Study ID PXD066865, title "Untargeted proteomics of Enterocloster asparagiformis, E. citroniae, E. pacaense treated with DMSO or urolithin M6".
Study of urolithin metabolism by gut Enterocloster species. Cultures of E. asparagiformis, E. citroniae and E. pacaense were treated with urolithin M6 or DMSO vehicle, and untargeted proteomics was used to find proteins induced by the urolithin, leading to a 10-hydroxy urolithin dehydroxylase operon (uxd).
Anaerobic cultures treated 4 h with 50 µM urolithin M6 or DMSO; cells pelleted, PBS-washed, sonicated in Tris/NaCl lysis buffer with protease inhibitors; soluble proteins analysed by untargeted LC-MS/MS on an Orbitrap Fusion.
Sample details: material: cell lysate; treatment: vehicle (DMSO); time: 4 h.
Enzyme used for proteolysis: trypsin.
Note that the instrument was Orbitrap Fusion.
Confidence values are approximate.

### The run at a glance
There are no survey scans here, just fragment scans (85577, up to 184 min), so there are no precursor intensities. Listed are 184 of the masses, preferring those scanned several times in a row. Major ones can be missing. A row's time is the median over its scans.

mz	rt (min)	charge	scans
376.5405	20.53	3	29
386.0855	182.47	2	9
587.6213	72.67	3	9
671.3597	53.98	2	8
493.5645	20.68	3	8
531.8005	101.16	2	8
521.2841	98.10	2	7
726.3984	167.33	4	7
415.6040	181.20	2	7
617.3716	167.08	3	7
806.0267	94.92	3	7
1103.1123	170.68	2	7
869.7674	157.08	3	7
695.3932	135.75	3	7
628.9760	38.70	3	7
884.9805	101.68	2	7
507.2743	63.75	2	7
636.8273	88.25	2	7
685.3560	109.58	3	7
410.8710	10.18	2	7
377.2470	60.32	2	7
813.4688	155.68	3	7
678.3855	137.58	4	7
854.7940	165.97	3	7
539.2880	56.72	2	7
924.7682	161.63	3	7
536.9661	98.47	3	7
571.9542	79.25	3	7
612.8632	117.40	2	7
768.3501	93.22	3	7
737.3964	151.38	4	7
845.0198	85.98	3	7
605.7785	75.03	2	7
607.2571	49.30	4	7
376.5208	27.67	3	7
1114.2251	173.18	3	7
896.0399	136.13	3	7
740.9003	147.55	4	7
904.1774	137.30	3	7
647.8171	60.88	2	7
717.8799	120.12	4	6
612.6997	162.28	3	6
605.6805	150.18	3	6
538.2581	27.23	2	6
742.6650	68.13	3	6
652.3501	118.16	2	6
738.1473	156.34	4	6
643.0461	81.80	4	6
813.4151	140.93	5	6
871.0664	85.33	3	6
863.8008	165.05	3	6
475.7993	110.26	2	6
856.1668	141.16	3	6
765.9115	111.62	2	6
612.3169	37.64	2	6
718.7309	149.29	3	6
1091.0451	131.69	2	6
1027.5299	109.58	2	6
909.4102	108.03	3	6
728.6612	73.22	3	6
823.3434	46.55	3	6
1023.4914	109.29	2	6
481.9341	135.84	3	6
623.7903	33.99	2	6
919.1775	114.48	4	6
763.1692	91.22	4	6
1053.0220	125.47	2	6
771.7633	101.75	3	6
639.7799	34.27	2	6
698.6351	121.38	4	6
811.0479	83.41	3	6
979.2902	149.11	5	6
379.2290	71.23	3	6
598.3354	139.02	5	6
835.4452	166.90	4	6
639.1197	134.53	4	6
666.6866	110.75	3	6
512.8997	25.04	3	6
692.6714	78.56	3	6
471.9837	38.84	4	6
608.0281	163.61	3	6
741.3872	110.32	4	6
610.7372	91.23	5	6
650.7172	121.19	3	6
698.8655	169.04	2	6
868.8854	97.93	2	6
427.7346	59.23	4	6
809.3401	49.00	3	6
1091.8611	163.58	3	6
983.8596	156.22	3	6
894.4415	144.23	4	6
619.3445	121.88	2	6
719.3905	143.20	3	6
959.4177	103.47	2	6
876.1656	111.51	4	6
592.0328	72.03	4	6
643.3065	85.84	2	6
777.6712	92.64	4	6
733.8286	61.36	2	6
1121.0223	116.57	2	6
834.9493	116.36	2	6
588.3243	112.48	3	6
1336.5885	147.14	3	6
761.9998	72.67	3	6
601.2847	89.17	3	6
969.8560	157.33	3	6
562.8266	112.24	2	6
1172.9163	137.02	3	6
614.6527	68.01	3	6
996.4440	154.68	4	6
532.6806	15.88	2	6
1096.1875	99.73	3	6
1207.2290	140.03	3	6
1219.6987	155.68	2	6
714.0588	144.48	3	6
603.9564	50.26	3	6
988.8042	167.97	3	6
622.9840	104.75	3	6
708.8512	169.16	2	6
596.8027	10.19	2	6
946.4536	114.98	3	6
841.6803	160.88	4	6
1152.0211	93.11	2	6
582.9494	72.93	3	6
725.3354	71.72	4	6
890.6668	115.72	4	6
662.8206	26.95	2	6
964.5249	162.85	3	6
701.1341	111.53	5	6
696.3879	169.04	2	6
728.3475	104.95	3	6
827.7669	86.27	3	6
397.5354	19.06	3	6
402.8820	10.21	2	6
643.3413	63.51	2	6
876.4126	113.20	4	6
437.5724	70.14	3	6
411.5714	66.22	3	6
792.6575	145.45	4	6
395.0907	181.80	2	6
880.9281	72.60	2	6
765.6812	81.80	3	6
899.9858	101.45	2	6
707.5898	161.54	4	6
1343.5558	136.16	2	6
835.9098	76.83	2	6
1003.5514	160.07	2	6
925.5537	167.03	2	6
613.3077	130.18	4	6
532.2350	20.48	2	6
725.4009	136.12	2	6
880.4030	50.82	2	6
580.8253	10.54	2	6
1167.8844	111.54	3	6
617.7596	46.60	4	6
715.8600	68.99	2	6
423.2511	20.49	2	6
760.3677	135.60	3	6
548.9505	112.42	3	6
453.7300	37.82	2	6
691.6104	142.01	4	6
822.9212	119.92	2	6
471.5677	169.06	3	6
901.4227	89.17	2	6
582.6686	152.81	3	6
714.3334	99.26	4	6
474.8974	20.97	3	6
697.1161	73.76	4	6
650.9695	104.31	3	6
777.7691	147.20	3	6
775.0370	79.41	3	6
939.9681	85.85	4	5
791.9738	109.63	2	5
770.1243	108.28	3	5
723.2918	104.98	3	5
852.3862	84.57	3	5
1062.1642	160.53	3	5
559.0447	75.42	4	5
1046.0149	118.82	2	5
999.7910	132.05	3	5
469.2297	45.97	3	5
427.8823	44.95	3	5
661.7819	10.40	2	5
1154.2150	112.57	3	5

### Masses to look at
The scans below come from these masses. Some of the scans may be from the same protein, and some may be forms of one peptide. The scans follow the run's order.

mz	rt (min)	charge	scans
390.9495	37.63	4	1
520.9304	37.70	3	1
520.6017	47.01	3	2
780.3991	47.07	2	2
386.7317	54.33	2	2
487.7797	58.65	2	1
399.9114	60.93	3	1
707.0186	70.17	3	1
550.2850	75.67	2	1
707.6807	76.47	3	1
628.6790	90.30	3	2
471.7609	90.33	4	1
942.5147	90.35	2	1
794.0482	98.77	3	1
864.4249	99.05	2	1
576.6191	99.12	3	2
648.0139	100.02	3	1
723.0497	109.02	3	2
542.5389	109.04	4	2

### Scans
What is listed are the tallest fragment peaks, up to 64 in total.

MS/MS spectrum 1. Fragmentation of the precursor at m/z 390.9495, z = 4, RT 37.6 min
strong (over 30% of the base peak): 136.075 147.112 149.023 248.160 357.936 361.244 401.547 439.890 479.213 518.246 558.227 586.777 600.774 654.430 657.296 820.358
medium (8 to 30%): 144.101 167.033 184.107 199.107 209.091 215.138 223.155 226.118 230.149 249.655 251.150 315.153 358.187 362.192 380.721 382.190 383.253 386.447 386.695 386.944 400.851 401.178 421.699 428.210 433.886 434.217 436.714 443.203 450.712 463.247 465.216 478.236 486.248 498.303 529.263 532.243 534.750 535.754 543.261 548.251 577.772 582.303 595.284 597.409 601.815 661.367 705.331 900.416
Putative IDs:
1. DKDGNRDVYHLTK [almost certain]
Peak assignments:
- imm. Y, 136.075
- y1, 147.112
- int(LT), 215.138
- int(HL-CO), 223.155
- b2-H2O, 226.118
- y2-H2O, 230.149
- y2, 248.160
- y4++, 249.655
- int(HL), 251.150
- y3, 361.244
- y12++++, 362.192
- y6++, 380.721
- p-H2O++++, 386.447
- p-NH3++++, 386.695
- p-NH3++++ isotope, 386.944
- b10+++, 400.851
- b7++, 401.178
- y10+++, 401.547
- y11+++, 439.890
- int(DGNR), 443.203
- b8++, 450.712
- y4, 498.303
- b9++, 532.243
- b10++, 600.774
- y10++, 601.815
- y5, 661.367
- b8, 900.416

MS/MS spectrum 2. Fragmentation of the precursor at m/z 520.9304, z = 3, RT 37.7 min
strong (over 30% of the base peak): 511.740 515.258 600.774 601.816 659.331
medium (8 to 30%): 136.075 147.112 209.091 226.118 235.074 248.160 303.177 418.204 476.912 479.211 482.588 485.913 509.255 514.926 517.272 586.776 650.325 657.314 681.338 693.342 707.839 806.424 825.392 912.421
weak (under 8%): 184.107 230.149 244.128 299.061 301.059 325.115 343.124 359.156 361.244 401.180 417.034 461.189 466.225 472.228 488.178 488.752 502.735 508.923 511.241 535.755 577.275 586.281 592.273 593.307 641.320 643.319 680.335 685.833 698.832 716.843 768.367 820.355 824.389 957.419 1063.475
Same neutral mass as scan 1, at another charge and at about the same time. Shared peaks include scan 1's b7++, b10++, y1, y2, y3 and y10++.
Putative IDs:
1. DKDGNRDVYHLTK [almost certain]
Peak assignments:
- imm. Y, 136.075
- y1, 147.112
- b2-H2O, 226.118
- y2-H2O, 230.149
- b2, 244.128
- y2, 248.160
- b3, 359.156
- y3, 361.244
- b7++, 401.180
- y12+++, 482.588
- p-H2O+++, 514.926
- p-NH3+++, 515.258
- y10-NH3++, 593.307
- b10++, 600.774
- y10++, 601.816
- y11-H2O++, 650.325
- b11++, 657.314
- y11++, 659.331
- b12-H2O++, 698.832
- b12++, 707.839
- b9, 1063.475
Probable second peptide in the scan: QSGSYVDAGR (2+), giving y3 303.177, y4 418.204, y5 517.272, y6 680.335, y8 824.389

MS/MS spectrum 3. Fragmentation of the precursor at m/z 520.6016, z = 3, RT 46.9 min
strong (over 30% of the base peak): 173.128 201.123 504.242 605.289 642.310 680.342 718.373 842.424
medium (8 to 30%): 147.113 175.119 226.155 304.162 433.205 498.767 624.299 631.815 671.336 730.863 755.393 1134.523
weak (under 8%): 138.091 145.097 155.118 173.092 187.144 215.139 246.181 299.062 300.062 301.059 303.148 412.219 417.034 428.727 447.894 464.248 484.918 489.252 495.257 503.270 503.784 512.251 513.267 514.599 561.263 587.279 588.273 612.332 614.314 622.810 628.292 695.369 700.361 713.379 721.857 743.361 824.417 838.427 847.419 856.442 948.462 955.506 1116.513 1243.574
Putative IDs:
1. VTPKGETELTAEER [almost certain]
Peak assignments:
- int(TA-CO), 145.097
- int(TA), 173.092
- a2, 173.128
- y1, 175.119
- int(LT-CO), 187.144
- b2, 201.123
- int(LT), 215.139
- int(PK), 226.155
- y5++, 303.148
- y2, 304.162
- int(PKGE), 412.219
- y3, 433.205
- y4, 504.242
- int(PKGET), 513.267
- p-H2O+++, 514.599
- y5-H2O, 587.279
- y5, 605.289
- b6, 612.332
- y11-H2O++, 622.810
- y11++, 631.815
- int(PKGETE), 642.310
- y12-H2O++, 671.336
- y12++, 680.342
- b7-H2O, 695.369
- y6-H2O, 700.361
- b7, 713.379
- y6, 718.373
- y13-H2O++, 721.857
- y13++, 730.863
- b8-H2O, 824.417
- b8, 842.424
- y7, 847.419
- y8, 948.462
- b9, 955.506
- y10-H2O, 1116.513
- y10, 1134.523

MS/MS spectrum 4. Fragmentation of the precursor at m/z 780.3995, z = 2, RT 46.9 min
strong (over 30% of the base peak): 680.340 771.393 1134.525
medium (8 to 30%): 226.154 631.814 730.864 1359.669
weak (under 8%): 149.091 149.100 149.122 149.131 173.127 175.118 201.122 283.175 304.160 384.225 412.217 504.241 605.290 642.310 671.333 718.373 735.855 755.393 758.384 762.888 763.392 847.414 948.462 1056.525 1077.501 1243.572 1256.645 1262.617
Same neutral mass as scan 3, in a different charge state and at about the same time. Recurring here: that scan's y5, y6, y7, y8, y10, y11++, y12++ and y13++.
Putative IDs:
1. VTPKGETELTAEER [almost certain]
Peak assignments:
- a2, 173.127
- y1, 175.118
- b2, 201.122
- int(PK), 226.154
- int(PKG), 283.175
- y2, 304.160
- int(TPKG), 384.225
- int(PKGE), 412.217
- y4, 504.241
- y5, 605.290
- y11++, 631.814
- int(PKGETE), 642.310
- y12-H2O++, 671.333
- y12++, 680.340
- y6, 718.373
- y13++, 730.864
- p-H2O++, 771.393
- y7, 847.414
- y8, 948.462
- y9, 1077.501
- y10, 1134.525
- b12, 1256.645
- y11, 1262.617
- y12, 1359.669

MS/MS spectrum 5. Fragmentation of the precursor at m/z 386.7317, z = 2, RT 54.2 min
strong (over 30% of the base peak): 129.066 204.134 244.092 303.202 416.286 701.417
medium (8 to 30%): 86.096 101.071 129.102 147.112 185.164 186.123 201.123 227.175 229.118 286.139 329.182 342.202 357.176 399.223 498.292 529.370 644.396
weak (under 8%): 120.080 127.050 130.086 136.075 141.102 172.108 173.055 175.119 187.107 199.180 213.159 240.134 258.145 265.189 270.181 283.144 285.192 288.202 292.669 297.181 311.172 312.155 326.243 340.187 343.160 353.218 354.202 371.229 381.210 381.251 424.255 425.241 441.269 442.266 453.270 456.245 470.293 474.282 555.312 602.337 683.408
Putative IDs:
1. AGDILVGK [almost certain]
Peak assignments:
- imm. L/I, 86.096
- a2, 101.071
- b2, 129.066
- y1-H2O, 129.102
- y1-NH3, 130.086
- y1, 147.112
- int(GD), 173.055
- int(LV-CO), 185.164
- y2-H2O, 186.123
- y2-NH3, 187.107
- int(IL-CO), 199.180
- int(DI-CO), 201.123
- y2, 204.134
- int(LV), 213.159
- int(IL), 227.175
- int(DI), 229.118
- b3, 244.092
- y5++, 265.189
- int(LVG), 270.181
- y3-H2O, 285.192
- int(GDI), 286.139
- y3, 303.202
- int(ILV), 326.243
- a4, 329.182
- int(DIL), 342.202
- b4, 357.176
- int(GDIL), 399.223
- y4, 416.286
- int(DILV), 441.269
- y5, 529.370
- y6, 644.396
- y7-H2O, 683.408
- y7, 701.417

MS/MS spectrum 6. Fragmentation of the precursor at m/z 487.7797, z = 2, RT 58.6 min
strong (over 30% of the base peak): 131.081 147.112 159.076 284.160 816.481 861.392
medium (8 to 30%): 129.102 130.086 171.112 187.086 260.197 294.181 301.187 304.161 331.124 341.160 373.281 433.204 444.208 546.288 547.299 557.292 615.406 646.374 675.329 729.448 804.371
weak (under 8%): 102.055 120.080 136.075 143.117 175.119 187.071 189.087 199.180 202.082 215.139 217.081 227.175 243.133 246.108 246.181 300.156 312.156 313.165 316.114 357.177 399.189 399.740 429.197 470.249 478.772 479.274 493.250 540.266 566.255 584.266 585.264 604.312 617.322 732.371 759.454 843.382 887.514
Putative IDs:
1. SASNEIIIK [almost certain]
Peak assignments:
- imm. E, 102.055
- y1-H2O, 129.102
- y1-NH3, 130.086
- a2, 131.081
- y1, 147.112
- b2, 159.076
- int(II-CO), 199.180
- int(SN), 202.082
- int(EI-CO), 215.139
- int(II), 227.175
- int(EI), 243.133
- b3, 246.108
- y2, 260.197
- int(SNE), 331.124
- int(NEI), 357.177
- y3, 373.281
- y7-H2O++, 399.740
- int(SNEI), 444.208
- p-H2O++, 478.772
- p-H2O++ isotope, 479.274
- b6-H2O, 584.266
- y5, 615.406
- y6, 729.448
- y7, 816.481
- y8, 887.514

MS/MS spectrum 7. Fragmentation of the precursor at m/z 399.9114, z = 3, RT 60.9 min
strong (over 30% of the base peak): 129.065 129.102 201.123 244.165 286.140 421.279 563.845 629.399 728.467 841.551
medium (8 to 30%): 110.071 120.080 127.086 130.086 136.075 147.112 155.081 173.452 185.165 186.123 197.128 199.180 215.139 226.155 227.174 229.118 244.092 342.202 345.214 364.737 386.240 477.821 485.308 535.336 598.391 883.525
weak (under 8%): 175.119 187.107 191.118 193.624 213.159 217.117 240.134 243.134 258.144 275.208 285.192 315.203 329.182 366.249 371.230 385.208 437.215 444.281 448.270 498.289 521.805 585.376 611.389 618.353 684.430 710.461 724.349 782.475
Compared with scan 5, the neutral mass is about 425.26 Da heavier. The peaks in common include scan 5's b2, b3 and y1. Moved by the same mass, divided by the ion's charge: scan 5's y2 to 629.399 (y6 here), y3 to 728.467 (y7 here), y4 to 841.551 (y8 here), y5++ to 477.821 (y9++ here).
Putative IDs:
1. AGDILVGKVTPK [almost certain]
Peak assignments:
- b2, 129.065
- y1-H2O, 129.102
- y1-NH3, 130.086
- y1, 147.112
- int(LV-CO), 185.165
- int(GK), 186.123
- int(IL-CO), 199.180
- int(VT), 201.123
- int(LV), 213.159
- y2-H2O, 226.155
- int(IL), 227.174
- int(DI), 229.118
- b3, 244.092
- y2, 244.165
- int(VGK), 285.192
- int(GDI), 286.140
- y6++, 315.203
- int(DIL), 342.202
- y3, 345.214
- y7++, 364.737
- int(GKVT), 386.240
- y8++, 421.279
- y4, 444.281
- y9++, 477.821
- y10++, 535.336
- y11++, 563.845
- y6-H2O, 611.389
- y6, 629.399
- y7-H2O, 710.461
- y7, 728.467
- y8, 841.551

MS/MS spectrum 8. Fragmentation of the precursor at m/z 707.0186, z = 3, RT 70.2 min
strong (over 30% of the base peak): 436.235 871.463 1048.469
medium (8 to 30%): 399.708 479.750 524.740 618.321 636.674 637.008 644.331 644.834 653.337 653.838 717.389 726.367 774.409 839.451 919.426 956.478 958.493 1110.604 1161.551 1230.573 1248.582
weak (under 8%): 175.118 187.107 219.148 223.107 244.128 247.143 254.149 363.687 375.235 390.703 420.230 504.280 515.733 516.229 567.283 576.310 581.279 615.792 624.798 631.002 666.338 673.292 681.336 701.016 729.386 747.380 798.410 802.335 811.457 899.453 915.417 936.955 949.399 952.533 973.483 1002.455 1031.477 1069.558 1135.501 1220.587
Putative IDs:
1. VFTRENGDELSPGVNETVR [almost certain]
Peak assignments:
- y1, 175.118
- a2, 219.148
- y4-NH3++, 244.128
- b2, 247.143
- int(PGV), 254.149
- y3, 375.235
- y8++, 436.235
- y9++, 479.750
- y4, 504.280
- b9-H2O++, 515.733
- b9-NH3++, 516.229
- b9++, 524.740
- b10++, 581.279
- b11-H2O++, 615.792
- y5, 618.321
- b11++, 624.798
- p-H2O+++, 701.016
- y6, 717.389
- b6, 747.380
- y7, 774.409
- y8, 871.463
- b8, 919.426
- y17++, 936.955
- y9, 958.493
- b9, 1048.469
- b10, 1161.551
- a11, 1220.587
- b11-H2O, 1230.573
- b11, 1248.582

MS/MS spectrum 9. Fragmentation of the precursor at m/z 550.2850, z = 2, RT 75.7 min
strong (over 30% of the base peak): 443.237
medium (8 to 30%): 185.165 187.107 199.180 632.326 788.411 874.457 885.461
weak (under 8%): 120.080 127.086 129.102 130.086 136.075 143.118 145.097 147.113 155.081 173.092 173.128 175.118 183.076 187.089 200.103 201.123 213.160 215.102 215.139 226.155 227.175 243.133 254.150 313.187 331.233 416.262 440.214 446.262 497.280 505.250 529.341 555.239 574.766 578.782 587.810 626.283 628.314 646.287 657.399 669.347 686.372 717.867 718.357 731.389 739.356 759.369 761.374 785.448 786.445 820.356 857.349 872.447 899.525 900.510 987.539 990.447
Putative IDs:
1. DVPGVGEDALK [almost certain]
Peak assignments:
- int(PG-CO), 127.086
- y1-H2O, 129.102
- y1-NH3, 130.086
- y1, 147.113
- int(PG), 155.081
- a2, 187.107
- b2, 215.102
- int(VPG), 254.150
- y3, 331.233
- int(PGVGE), 440.214
- y9++, 443.237
- y4, 446.262
- int(PGVGED), 555.239
- y6, 632.326
- y7, 731.389
- y8, 788.411
- y9, 885.461

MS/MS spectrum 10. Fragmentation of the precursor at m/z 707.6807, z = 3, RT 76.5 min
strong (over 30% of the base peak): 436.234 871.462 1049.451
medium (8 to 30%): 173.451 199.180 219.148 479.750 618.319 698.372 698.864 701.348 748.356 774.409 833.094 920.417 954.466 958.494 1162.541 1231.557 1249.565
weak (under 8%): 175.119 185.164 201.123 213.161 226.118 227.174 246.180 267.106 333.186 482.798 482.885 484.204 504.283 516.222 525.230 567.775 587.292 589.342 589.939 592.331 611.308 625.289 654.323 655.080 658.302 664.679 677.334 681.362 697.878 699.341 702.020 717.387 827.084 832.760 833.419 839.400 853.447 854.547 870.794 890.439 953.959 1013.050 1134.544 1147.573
Putative IDs:
1. VFTREN[Deamidated]GDELSPGVNETVR selected as M+1 [highly likely]
Peak assignments:
- y1, 175.119
- int(LS), 201.123
- a2, 219.148
- y8++, 436.234
- y9++, 479.750
- b9-H2O++, 516.222
- b9++, 525.230
- y5, 618.319
- b11++, 625.289
- p-H2O+++, 701.348
- y6, 717.387
- b6, 748.356
- y7, 774.409
- y8-H2O, 853.447
- y8, 871.462
- b8, 920.417
- y9, 958.494
- b9, 1049.451
- a10, 1134.544
- b10, 1162.541
- b11-H2O, 1231.557
- b11, 1249.565

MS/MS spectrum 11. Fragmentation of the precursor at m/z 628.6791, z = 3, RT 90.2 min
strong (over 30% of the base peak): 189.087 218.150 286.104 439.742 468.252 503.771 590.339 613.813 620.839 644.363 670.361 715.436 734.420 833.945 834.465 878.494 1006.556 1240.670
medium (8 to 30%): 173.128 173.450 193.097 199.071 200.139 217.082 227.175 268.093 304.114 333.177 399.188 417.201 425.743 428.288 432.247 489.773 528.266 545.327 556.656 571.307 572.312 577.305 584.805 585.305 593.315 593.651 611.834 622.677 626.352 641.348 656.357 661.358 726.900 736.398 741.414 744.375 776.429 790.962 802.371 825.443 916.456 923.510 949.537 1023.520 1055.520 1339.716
Putative IDs:
1. DTSLKVPHGAYGIIVDAK [almost certain]
Peak assignments:
- a2, 189.087
- b2-H2O, 199.071
- y2-H2O, 200.139
- b2, 217.082
- y2, 218.150
- int(II), 227.175
- b3-H2O, 286.104
- b3, 304.114
- y3, 333.177
- b4-H2O, 399.188
- b4, 417.201
- int(SLKV), 428.288
- y4, 432.247
- b8++, 439.742
- b9++, 468.252
- b10++, 503.771
- b5-NH3, 528.266
- y5, 545.327
- y16+++, 556.656
- y11++, 572.312
- b11++, 585.305
- y17+++, 590.339
- y12-H2O++, 611.834
- b12++, 613.813
- y12++, 620.839
- p-H2O+++, 622.677
- b6-H2O, 626.352
- b6, 644.363
- b13++, 670.361
- y7, 715.436
- b14++, 726.900
- y14++, 734.420
- b7, 741.414
- b15++, 776.429
- y15++, 790.962
- b16++, 833.945
- y8, 878.494
- y9, 949.537
- y10, 1006.556
- y12, 1240.670
- b13, 1339.716

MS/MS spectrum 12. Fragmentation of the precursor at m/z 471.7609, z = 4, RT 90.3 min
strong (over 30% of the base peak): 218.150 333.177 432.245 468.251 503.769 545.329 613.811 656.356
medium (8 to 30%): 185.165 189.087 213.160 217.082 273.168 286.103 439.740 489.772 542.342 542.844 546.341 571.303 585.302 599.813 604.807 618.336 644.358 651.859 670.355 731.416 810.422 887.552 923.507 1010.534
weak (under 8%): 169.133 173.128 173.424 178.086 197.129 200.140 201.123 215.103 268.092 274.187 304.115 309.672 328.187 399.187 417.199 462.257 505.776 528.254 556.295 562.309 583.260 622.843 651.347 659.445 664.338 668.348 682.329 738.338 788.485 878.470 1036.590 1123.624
The same neutral mass as scan 11, at another charge and at about the same time. Recurring here: scan 11's b10++, b11++, b12++, b13++, y2, y3, y4 and y5.
Putative IDs:
1. DTSLKVPHGAYGIIVDAK [almost certain]
Peak assignments:
- int(VP-CO), 169.133
- int(IV-CO), 185.165
- a2, 189.087
- int(VP), 197.129
- y2-H2O, 200.140
- y2-NH3, 201.123
- int(IV), 213.160
- int(VD), 215.103
- b2, 217.082
- y2, 218.150
- y5++, 273.168
- b3-H2O, 286.103
- b3, 304.115
- int(IVD), 328.187
- y3, 333.177
- b4-H2O, 399.187
- b4, 417.199
- y4, 432.245
- b8++, 439.740
- b9++, 468.251
- b10++, 503.769
- y5, 545.329
- b16+++, 556.295
- int(PHGAYG), 583.260
- b11++, 585.302
- b12-H2O++, 604.807
- b12++, 613.811
- b6, 644.358
- b13++, 670.355
- b8, 878.470

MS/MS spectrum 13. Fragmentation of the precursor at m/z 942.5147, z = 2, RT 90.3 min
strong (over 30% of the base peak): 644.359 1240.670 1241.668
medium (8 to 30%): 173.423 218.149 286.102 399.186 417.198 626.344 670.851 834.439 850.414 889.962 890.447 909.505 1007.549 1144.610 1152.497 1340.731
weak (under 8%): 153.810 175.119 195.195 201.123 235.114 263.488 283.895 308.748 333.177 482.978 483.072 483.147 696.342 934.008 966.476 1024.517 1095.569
The same neutral mass as scan 12, at another charge and at about the same time. Shared peaks include scan 12's b4, b6, y2 and y3.
Putative IDs:
1. DTSLKVPHGAYGIIVDAK [about even]
Peak assignments:
- y2-NH3, 201.123
- y2, 218.149
- b3-H2O, 286.102
- y3, 333.177
- b4-H2O, 399.186
- b4, 417.198
- b6-H2O, 626.344
- b6, 644.359
- p-NH3++, 934.008
- y12, 1240.670

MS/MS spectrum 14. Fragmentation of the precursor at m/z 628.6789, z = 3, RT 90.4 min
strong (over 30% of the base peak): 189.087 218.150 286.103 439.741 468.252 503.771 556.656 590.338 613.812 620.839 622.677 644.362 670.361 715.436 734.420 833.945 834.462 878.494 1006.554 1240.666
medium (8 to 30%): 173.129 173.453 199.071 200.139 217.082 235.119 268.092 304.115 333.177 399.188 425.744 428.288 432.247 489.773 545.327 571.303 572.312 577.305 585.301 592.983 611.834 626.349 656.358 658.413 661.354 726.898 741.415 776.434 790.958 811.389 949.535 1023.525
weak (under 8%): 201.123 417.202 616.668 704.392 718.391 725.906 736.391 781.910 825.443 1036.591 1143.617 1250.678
Same neutral mass as scan 12, at another charge and at about the same time. Recurring here: that scan's b10++, b11++, b12++, b13++, y2, y3, y4 and y5.
Putative IDs:
1. DTSLKVPHGAYGIIVDAK [almost certain]
Peak assignments:
- a2, 189.087
- b2-H2O, 199.071
- y2-H2O, 200.139
- y2-NH3, 201.123
- b2, 217.082
- y2, 218.150
- int(PH), 235.119
- b3-H2O, 286.103
- b3, 304.115
- y3, 333.177
- b4-H2O, 399.188
- b4, 417.202
- int(SLKV), 428.288
- y4, 432.247
- b8++, 439.741
- b9++, 468.252
- b10++, 503.771
- y5, 545.327
- y16+++, 556.656
- y11++, 572.312
- b11++, 585.301
- y17+++, 590.338
- y12-H2O++, 611.834
- b12++, 613.812
- y12++, 620.839
- p-H2O+++, 622.677
- b6-H2O, 626.349
- b6, 644.362
- y6, 658.413
- b13-H2O++, 661.354
- b13++, 670.361
- y7, 715.436
- y14-NH3++, 725.906
- b14++, 726.898
- y14++, 734.420
- b7, 741.415
- b15++, 776.434
- y15++, 790.958
- b16++, 833.945
- y8, 878.494
- y9, 949.535
- y10, 1006.554
- y11, 1143.617
- y12, 1240.666

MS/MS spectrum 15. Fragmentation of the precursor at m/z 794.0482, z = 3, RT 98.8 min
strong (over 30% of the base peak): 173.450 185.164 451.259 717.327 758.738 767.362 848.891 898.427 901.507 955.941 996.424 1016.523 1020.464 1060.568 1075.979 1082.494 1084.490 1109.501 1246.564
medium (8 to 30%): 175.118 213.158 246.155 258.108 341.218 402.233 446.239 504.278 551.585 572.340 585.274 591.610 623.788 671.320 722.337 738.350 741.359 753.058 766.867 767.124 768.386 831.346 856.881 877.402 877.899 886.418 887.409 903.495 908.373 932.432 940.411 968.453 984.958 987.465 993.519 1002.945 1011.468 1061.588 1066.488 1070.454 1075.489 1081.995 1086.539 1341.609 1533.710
Putative IDs:
1. LVQEDVYTSVHIEEYEAEAR [almost certain]
Peak assignments:
- y1, 175.118
- a2, 185.164
- b2, 213.158
- y2, 246.155
- int(QE), 258.108
- b3, 341.218
- y4, 446.239
- y10++, 623.788
- y6, 738.350
- y13++, 767.362
- y14++, 848.891
- y15++, 898.427
- y16++, 955.941
- y8, 996.424
- y17-H2O++, 1011.468
- y17++, 1020.464
- y18-H2O++, 1075.489
- y18-NH3++, 1075.979
- y18++, 1084.490
- y9, 1109.501
- y10, 1246.564
- y13, 1533.710

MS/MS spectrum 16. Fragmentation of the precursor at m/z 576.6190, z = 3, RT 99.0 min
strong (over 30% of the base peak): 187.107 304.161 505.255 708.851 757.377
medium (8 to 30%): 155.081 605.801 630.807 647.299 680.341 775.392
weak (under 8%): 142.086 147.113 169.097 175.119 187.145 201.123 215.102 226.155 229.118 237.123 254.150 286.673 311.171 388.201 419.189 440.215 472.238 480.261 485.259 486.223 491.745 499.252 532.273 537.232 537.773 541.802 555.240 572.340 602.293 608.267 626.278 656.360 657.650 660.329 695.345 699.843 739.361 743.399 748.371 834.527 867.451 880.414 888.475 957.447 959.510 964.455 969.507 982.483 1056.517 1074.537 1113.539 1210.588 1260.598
Compared with scan 9, this peptide measures about 628.28 Da heavier. The peaks in common include scan 9's b2. Shifted by that mass, divided by the ion's charge: scan 9's y1 to 775.392 (y6 here), y3 to 959.510 (y8 here), y4 to 1074.537 (y9 here), y6 to 1260.598 (y11 here), y9++ to 757.377 (y14++ here).
Putative IDs:
1. DVPGVGEDALKDLDER [almost certain]
Peak assignments:
- int(PG), 155.081
- y1, 175.119
- a2, 187.107
- int(DL-CO), 201.123
- b2, 215.102
- int(DL), 229.118
- int(VPG), 254.150
- y2, 304.161
- int(PGVG), 311.171
- y6++, 388.201
- y3, 419.189
- int(PGVGE), 440.215
- int(KDLD), 472.238
- y8++, 480.261
- y14+++, 505.255
- y4, 532.273
- y9++, 537.773
- int(PGVGED), 555.240
- y10++, 602.293
- y11++, 630.807
- y5, 647.299
- y12++, 680.341
- y13-H2O++, 699.843
- y13++, 708.851
- y14-H2O++, 748.371
- y14++, 757.377
- y6, 775.392
- y7, 888.475
- y8, 959.510
- y9, 1074.537
- y11, 1260.598

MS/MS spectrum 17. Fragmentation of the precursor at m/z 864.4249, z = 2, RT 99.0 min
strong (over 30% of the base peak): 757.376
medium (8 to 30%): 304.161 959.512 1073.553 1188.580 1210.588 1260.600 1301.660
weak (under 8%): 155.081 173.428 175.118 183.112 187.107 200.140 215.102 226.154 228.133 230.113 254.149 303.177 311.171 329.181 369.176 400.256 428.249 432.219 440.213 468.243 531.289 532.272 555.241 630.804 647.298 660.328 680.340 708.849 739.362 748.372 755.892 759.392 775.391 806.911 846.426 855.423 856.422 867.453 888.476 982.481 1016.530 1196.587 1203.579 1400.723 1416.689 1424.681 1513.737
Same neutral mass as scan 16, at another charge and at about the same time. The peaks in common include that scan's y6, y7, y8, y11, y11++, y12++, y13++ and y14++.
Putative IDs:
1. DVPGVGEDALKDLDER [almost certain]
Peak assignments:
- int(PG), 155.081
- y1, 175.118
- a2, 187.107
- b2, 215.102
- int(VPG), 254.149
- y2, 304.161
- int(PGVG), 311.171
- b4, 369.176
- int(PGVGE), 440.213
- b5, 468.243
- y4, 532.272
- int(PGVGED), 555.241
- y11++, 630.804
- y5, 647.298
- y12++, 680.340
- y13++, 708.849
- y14-H2O++, 748.372
- y14++, 757.376
- y6, 775.391
- y15++, 806.911
- p-H2O++, 855.423
- y7, 888.476
- y8, 959.512
- y10, 1203.579
- y11, 1260.600
- y13, 1416.689
- b14, 1424.681
- y14, 1513.737
Probable second peptide in the scan: VTQVLDGGLSVEVEGAR (2+), giving y3 303.177, b3 329.181, b4 428.249, y4 432.219, y5 531.289, y6 660.328, y7 759.392, y8 846.426, y10 1016.530, y11 1073.553, y12 1188.580, y13 1301.660

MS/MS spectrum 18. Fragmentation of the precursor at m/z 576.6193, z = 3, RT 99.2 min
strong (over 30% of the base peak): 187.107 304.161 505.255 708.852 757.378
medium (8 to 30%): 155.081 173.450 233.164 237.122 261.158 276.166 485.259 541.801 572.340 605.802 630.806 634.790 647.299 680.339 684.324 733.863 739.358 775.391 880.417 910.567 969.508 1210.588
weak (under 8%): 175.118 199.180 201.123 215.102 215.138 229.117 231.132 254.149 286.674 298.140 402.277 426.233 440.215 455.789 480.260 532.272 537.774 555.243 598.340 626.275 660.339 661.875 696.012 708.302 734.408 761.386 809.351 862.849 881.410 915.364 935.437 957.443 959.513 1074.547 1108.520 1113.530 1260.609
The same neutral mass as scan 17, in a different charge state and at about the same time. Recurring here: scan 17's y5, y6, y8, y11, y11++, y12++, y13++ and y14++.
Putative IDs:
1. DVPGVGEDALKDLDER [almost certain]
Peak assignments:
- int(PG), 155.081
- y1, 175.118
- a2, 187.107
- int(DL-CO), 201.123
- b2, 215.102
- int(DL), 229.117
- int(VPG), 254.149
- y2, 304.161
- int(PGVGE), 440.215
- y8++, 480.260
- y14+++, 505.255
- y4, 532.272
- y9++, 537.774
- int(PGVGED), 555.243
- y11++, 630.806
- y5, 647.299
- y12++, 680.339
- y13++, 708.852
- y14++, 757.378
- y6, 775.391
- b10-H2O, 935.437
- y8, 959.513
- y9, 1074.547
- y11, 1260.609

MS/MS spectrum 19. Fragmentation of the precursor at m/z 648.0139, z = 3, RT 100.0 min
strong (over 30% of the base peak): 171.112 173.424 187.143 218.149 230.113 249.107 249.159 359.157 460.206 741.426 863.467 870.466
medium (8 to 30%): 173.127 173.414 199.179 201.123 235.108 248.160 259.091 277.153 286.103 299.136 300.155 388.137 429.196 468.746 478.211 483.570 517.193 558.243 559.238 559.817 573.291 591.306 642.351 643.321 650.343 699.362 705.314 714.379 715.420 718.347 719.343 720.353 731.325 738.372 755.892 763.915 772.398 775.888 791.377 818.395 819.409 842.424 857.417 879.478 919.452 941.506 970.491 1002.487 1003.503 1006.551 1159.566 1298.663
Putative IDs: no reliable match

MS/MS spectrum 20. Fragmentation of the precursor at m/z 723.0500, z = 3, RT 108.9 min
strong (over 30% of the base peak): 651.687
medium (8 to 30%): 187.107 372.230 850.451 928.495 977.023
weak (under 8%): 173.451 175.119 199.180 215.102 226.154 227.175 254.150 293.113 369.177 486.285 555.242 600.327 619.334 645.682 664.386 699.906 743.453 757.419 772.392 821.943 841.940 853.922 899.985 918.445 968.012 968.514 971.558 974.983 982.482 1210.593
Against scan 18, the neutral mass is about 439.29 Da heavier. Recurring here: that scan's b2 and y1. Moved by the same mass, divided by the ion's charge: that scan's y2 to 743.453 (y6 here), y4 to 971.558 (y8 here), y8++ to 699.906 (y12++ here), y9++ to 757.419 (y13++ here), y11++ to 850.451 (y15++ here).
Putative IDs:
1. DVPGVGEDALKDLDERGIIR [almost certain]
Peak assignments:
- y1, 175.119
- a2, 187.107
- int(II-CO), 199.180
- b2, 215.102
- int(II), 227.175
- int(VPG), 254.150
- b4, 369.177
- y6++, 372.230
- y8++, 486.285
- int(PGVGED), 555.242
- y17+++, 619.334
- y18+++, 651.687
- y11++, 664.386
- y12++, 699.906
- y6, 743.453
- y13++, 757.419
- y14++, 821.943
- y15-NH3++, 841.940
- y15++, 850.451
- y16++, 899.985
- y17++, 928.495
- y18-H2O++, 968.012
- y18-NH3++, 968.514
- y8, 971.558
- y18++, 977.023

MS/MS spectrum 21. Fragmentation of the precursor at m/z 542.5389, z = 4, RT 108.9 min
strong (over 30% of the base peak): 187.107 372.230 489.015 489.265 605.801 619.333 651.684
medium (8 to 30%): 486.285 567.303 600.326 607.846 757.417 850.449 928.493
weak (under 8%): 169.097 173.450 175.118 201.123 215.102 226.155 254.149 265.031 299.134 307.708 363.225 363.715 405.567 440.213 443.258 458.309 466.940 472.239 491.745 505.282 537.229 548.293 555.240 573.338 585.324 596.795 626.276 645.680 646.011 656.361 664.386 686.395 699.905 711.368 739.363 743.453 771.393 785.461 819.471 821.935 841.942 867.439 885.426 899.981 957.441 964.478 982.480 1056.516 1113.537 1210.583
Same neutral mass as scan 20, at another charge and at about the same time. Shared peaks include scan 20's y12++, y13++, y14++, y15++, y16++, y17++, y17+++ and y18+++.
Putative IDs:
1. DVPGVGEDALKDLDERGIIR [almost certain]
Peak assignments:
- y1, 175.118
- a2, 187.107
- b2, 215.102
- int(VPG), 254.149
- y5++, 307.708
- y6-H2O++, 363.225
- y6-NH3++, 363.715
- y6++, 372.230
- y10+++, 405.567
- int(PGVGE), 440.213
- y11+++, 443.258
- y4, 458.309
- y12+++, 466.940
- int(KDLD), 472.239
- y8++, 486.285
- y18++++, 489.015
- y18++++ isotope, 489.265
- y13+++, 505.282
- y14+++, 548.293
- int(PGVGED), 555.240
- y15+++, 567.303
- y16+++, 600.326
- y10++, 607.846
- y17+++, 619.333
- y18+++, 651.684
- y11++, 664.386
- y12++, 699.905
- y6, 743.453
- y13++, 757.417
- y14++, 821.935
- y15-NH3++, 841.942
- y15++, 850.449
- y16++, 899.981
- y17++, 928.493

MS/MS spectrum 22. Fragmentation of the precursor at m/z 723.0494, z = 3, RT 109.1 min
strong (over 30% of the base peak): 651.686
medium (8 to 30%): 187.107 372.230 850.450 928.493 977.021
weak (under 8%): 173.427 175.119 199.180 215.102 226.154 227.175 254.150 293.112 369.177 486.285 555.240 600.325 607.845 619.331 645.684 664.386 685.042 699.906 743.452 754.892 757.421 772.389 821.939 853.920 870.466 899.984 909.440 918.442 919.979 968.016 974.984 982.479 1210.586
Same neutral mass as scan 21, in a different charge state and at about the same time. Recurring here: that scan's y12++, y13++, y14++, y15++, y16++, y17++, y17+++ and y18+++.
Putative IDs:
1. DVPGVGEDALKDLDERGIIR [almost certain]
Peak assignments:
- y1, 175.119
- a2, 187.107
- int(II-CO), 199.180
- b2, 215.102
- int(II), 227.175
- int(VPG), 254.150
- b4, 369.177
- y6++, 372.230
- y8++, 486.285
- int(PGVGED), 555.240
- y10++, 607.845
- y17+++, 619.331
- y18+++, 651.686
- y11++, 664.386
- y12++, 699.906
- y6, 743.452
- y13++, 757.421
- y14++, 821.939
- y15++, 850.450
- y16++, 899.984
- y17-NH3++, 919.979
- y17++, 928.493
- y18-H2O++, 968.016
- y18++, 977.021

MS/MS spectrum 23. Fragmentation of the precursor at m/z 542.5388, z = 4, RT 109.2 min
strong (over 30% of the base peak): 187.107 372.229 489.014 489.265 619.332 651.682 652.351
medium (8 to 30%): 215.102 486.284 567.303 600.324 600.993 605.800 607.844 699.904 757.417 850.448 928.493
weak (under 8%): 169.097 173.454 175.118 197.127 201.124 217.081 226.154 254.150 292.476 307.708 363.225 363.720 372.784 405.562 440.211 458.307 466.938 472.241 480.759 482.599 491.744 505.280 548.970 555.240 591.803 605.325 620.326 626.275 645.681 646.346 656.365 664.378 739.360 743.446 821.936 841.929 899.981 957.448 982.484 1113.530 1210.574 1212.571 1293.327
Same neutral mass as scan 22, in a different charge state and at about the same time. The peaks in common include that scan's y12++, y13++, y14++, y15++, y16++, y17++, y17+++ and y18+++.
Putative IDs:
1. DVPGVGEDALKDLDERGIIR [almost certain]
Peak assignments:
- y1, 175.118
- a2, 187.107
- int(VP), 197.127
- b2, 215.102
- int(VPG), 254.150
- y5++, 307.708
- y6-H2O++, 363.225
- y6++, 372.229
- y10+++, 405.562
- int(PGVGE), 440.211
- y4, 458.307
- y12+++, 466.938
- int(KDLD), 472.241
- y8++, 486.284
- y18++++, 489.014
- y18++++ isotope, 489.265
- y13+++, 505.280
- int(PGVGED), 555.240
- y15+++, 567.303
- y16+++, 600.324
- y10++, 607.844
- y17+++, 619.332
- y18+++, 651.682
- y12++, 699.904
- y6, 743.446
- y13++, 757.417
- y14++, 821.936
- y15-NH3++, 841.929
- y15++, 850.448
- y16++, 899.981
- y17++, 928.493

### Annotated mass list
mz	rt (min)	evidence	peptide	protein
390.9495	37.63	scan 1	DKDGNRDVYHLTK	rpoB
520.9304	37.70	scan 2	DKDGNRDVYHLTK	rpoB
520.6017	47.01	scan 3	VTPKGETELTAEER	rpoB
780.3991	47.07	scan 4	VTPKGETELTAEER	rpoB
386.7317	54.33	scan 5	AGDILVGK	rpoB
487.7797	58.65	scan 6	SASNEIIIK	rpoB
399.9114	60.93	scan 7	AGDILVGKVTPK	rpoB
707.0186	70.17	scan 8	VFTRENGDELSPGVNETVR	rpoB
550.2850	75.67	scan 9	DVPGVGEDALK	rpoB
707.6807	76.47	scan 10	VFTREN[Deamidated]GDELSPGVNETVR selected as M+1	rpoB
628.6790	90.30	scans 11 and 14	DTSLKVPHGAYGIIVDAK	rpoB
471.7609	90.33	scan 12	DTSLKVPHGAYGIIVDAK	rpoB
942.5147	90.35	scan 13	DTSLKVPHGAYGIIVDAK (uncertain)	rpoB, if the peptide is right
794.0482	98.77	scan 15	LVQEDVYTSVHIEEYEAEAR	rpoB
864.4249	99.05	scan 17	DVPGVGEDALKDLDER	rpoB
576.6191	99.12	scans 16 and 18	DVPGVGEDALKDLDER	rpoB
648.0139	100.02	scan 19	unknown	-
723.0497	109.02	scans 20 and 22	DVPGVGEDALKDLDERGIIR	rpoB
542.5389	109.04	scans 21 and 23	DVPGVGEDALKDLDERGIIR	rpoB

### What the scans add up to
- Scans 1, 2, 3, 4, 5, 6, 7, 8, 9, 10, 11, 12, 14, 15, 16, 17, 18, 20, 21, 22 and 23: 11 peptides of DNA-directed RNA polymerase subunit beta (rpoB, A0ABV1DAL2, Enterocloster hominis). These scans cover residues 714-722, 724-736, 803-822, 834-853, 860-881 and 896-932 of its 1296 residues. Scan 13 may belong here too.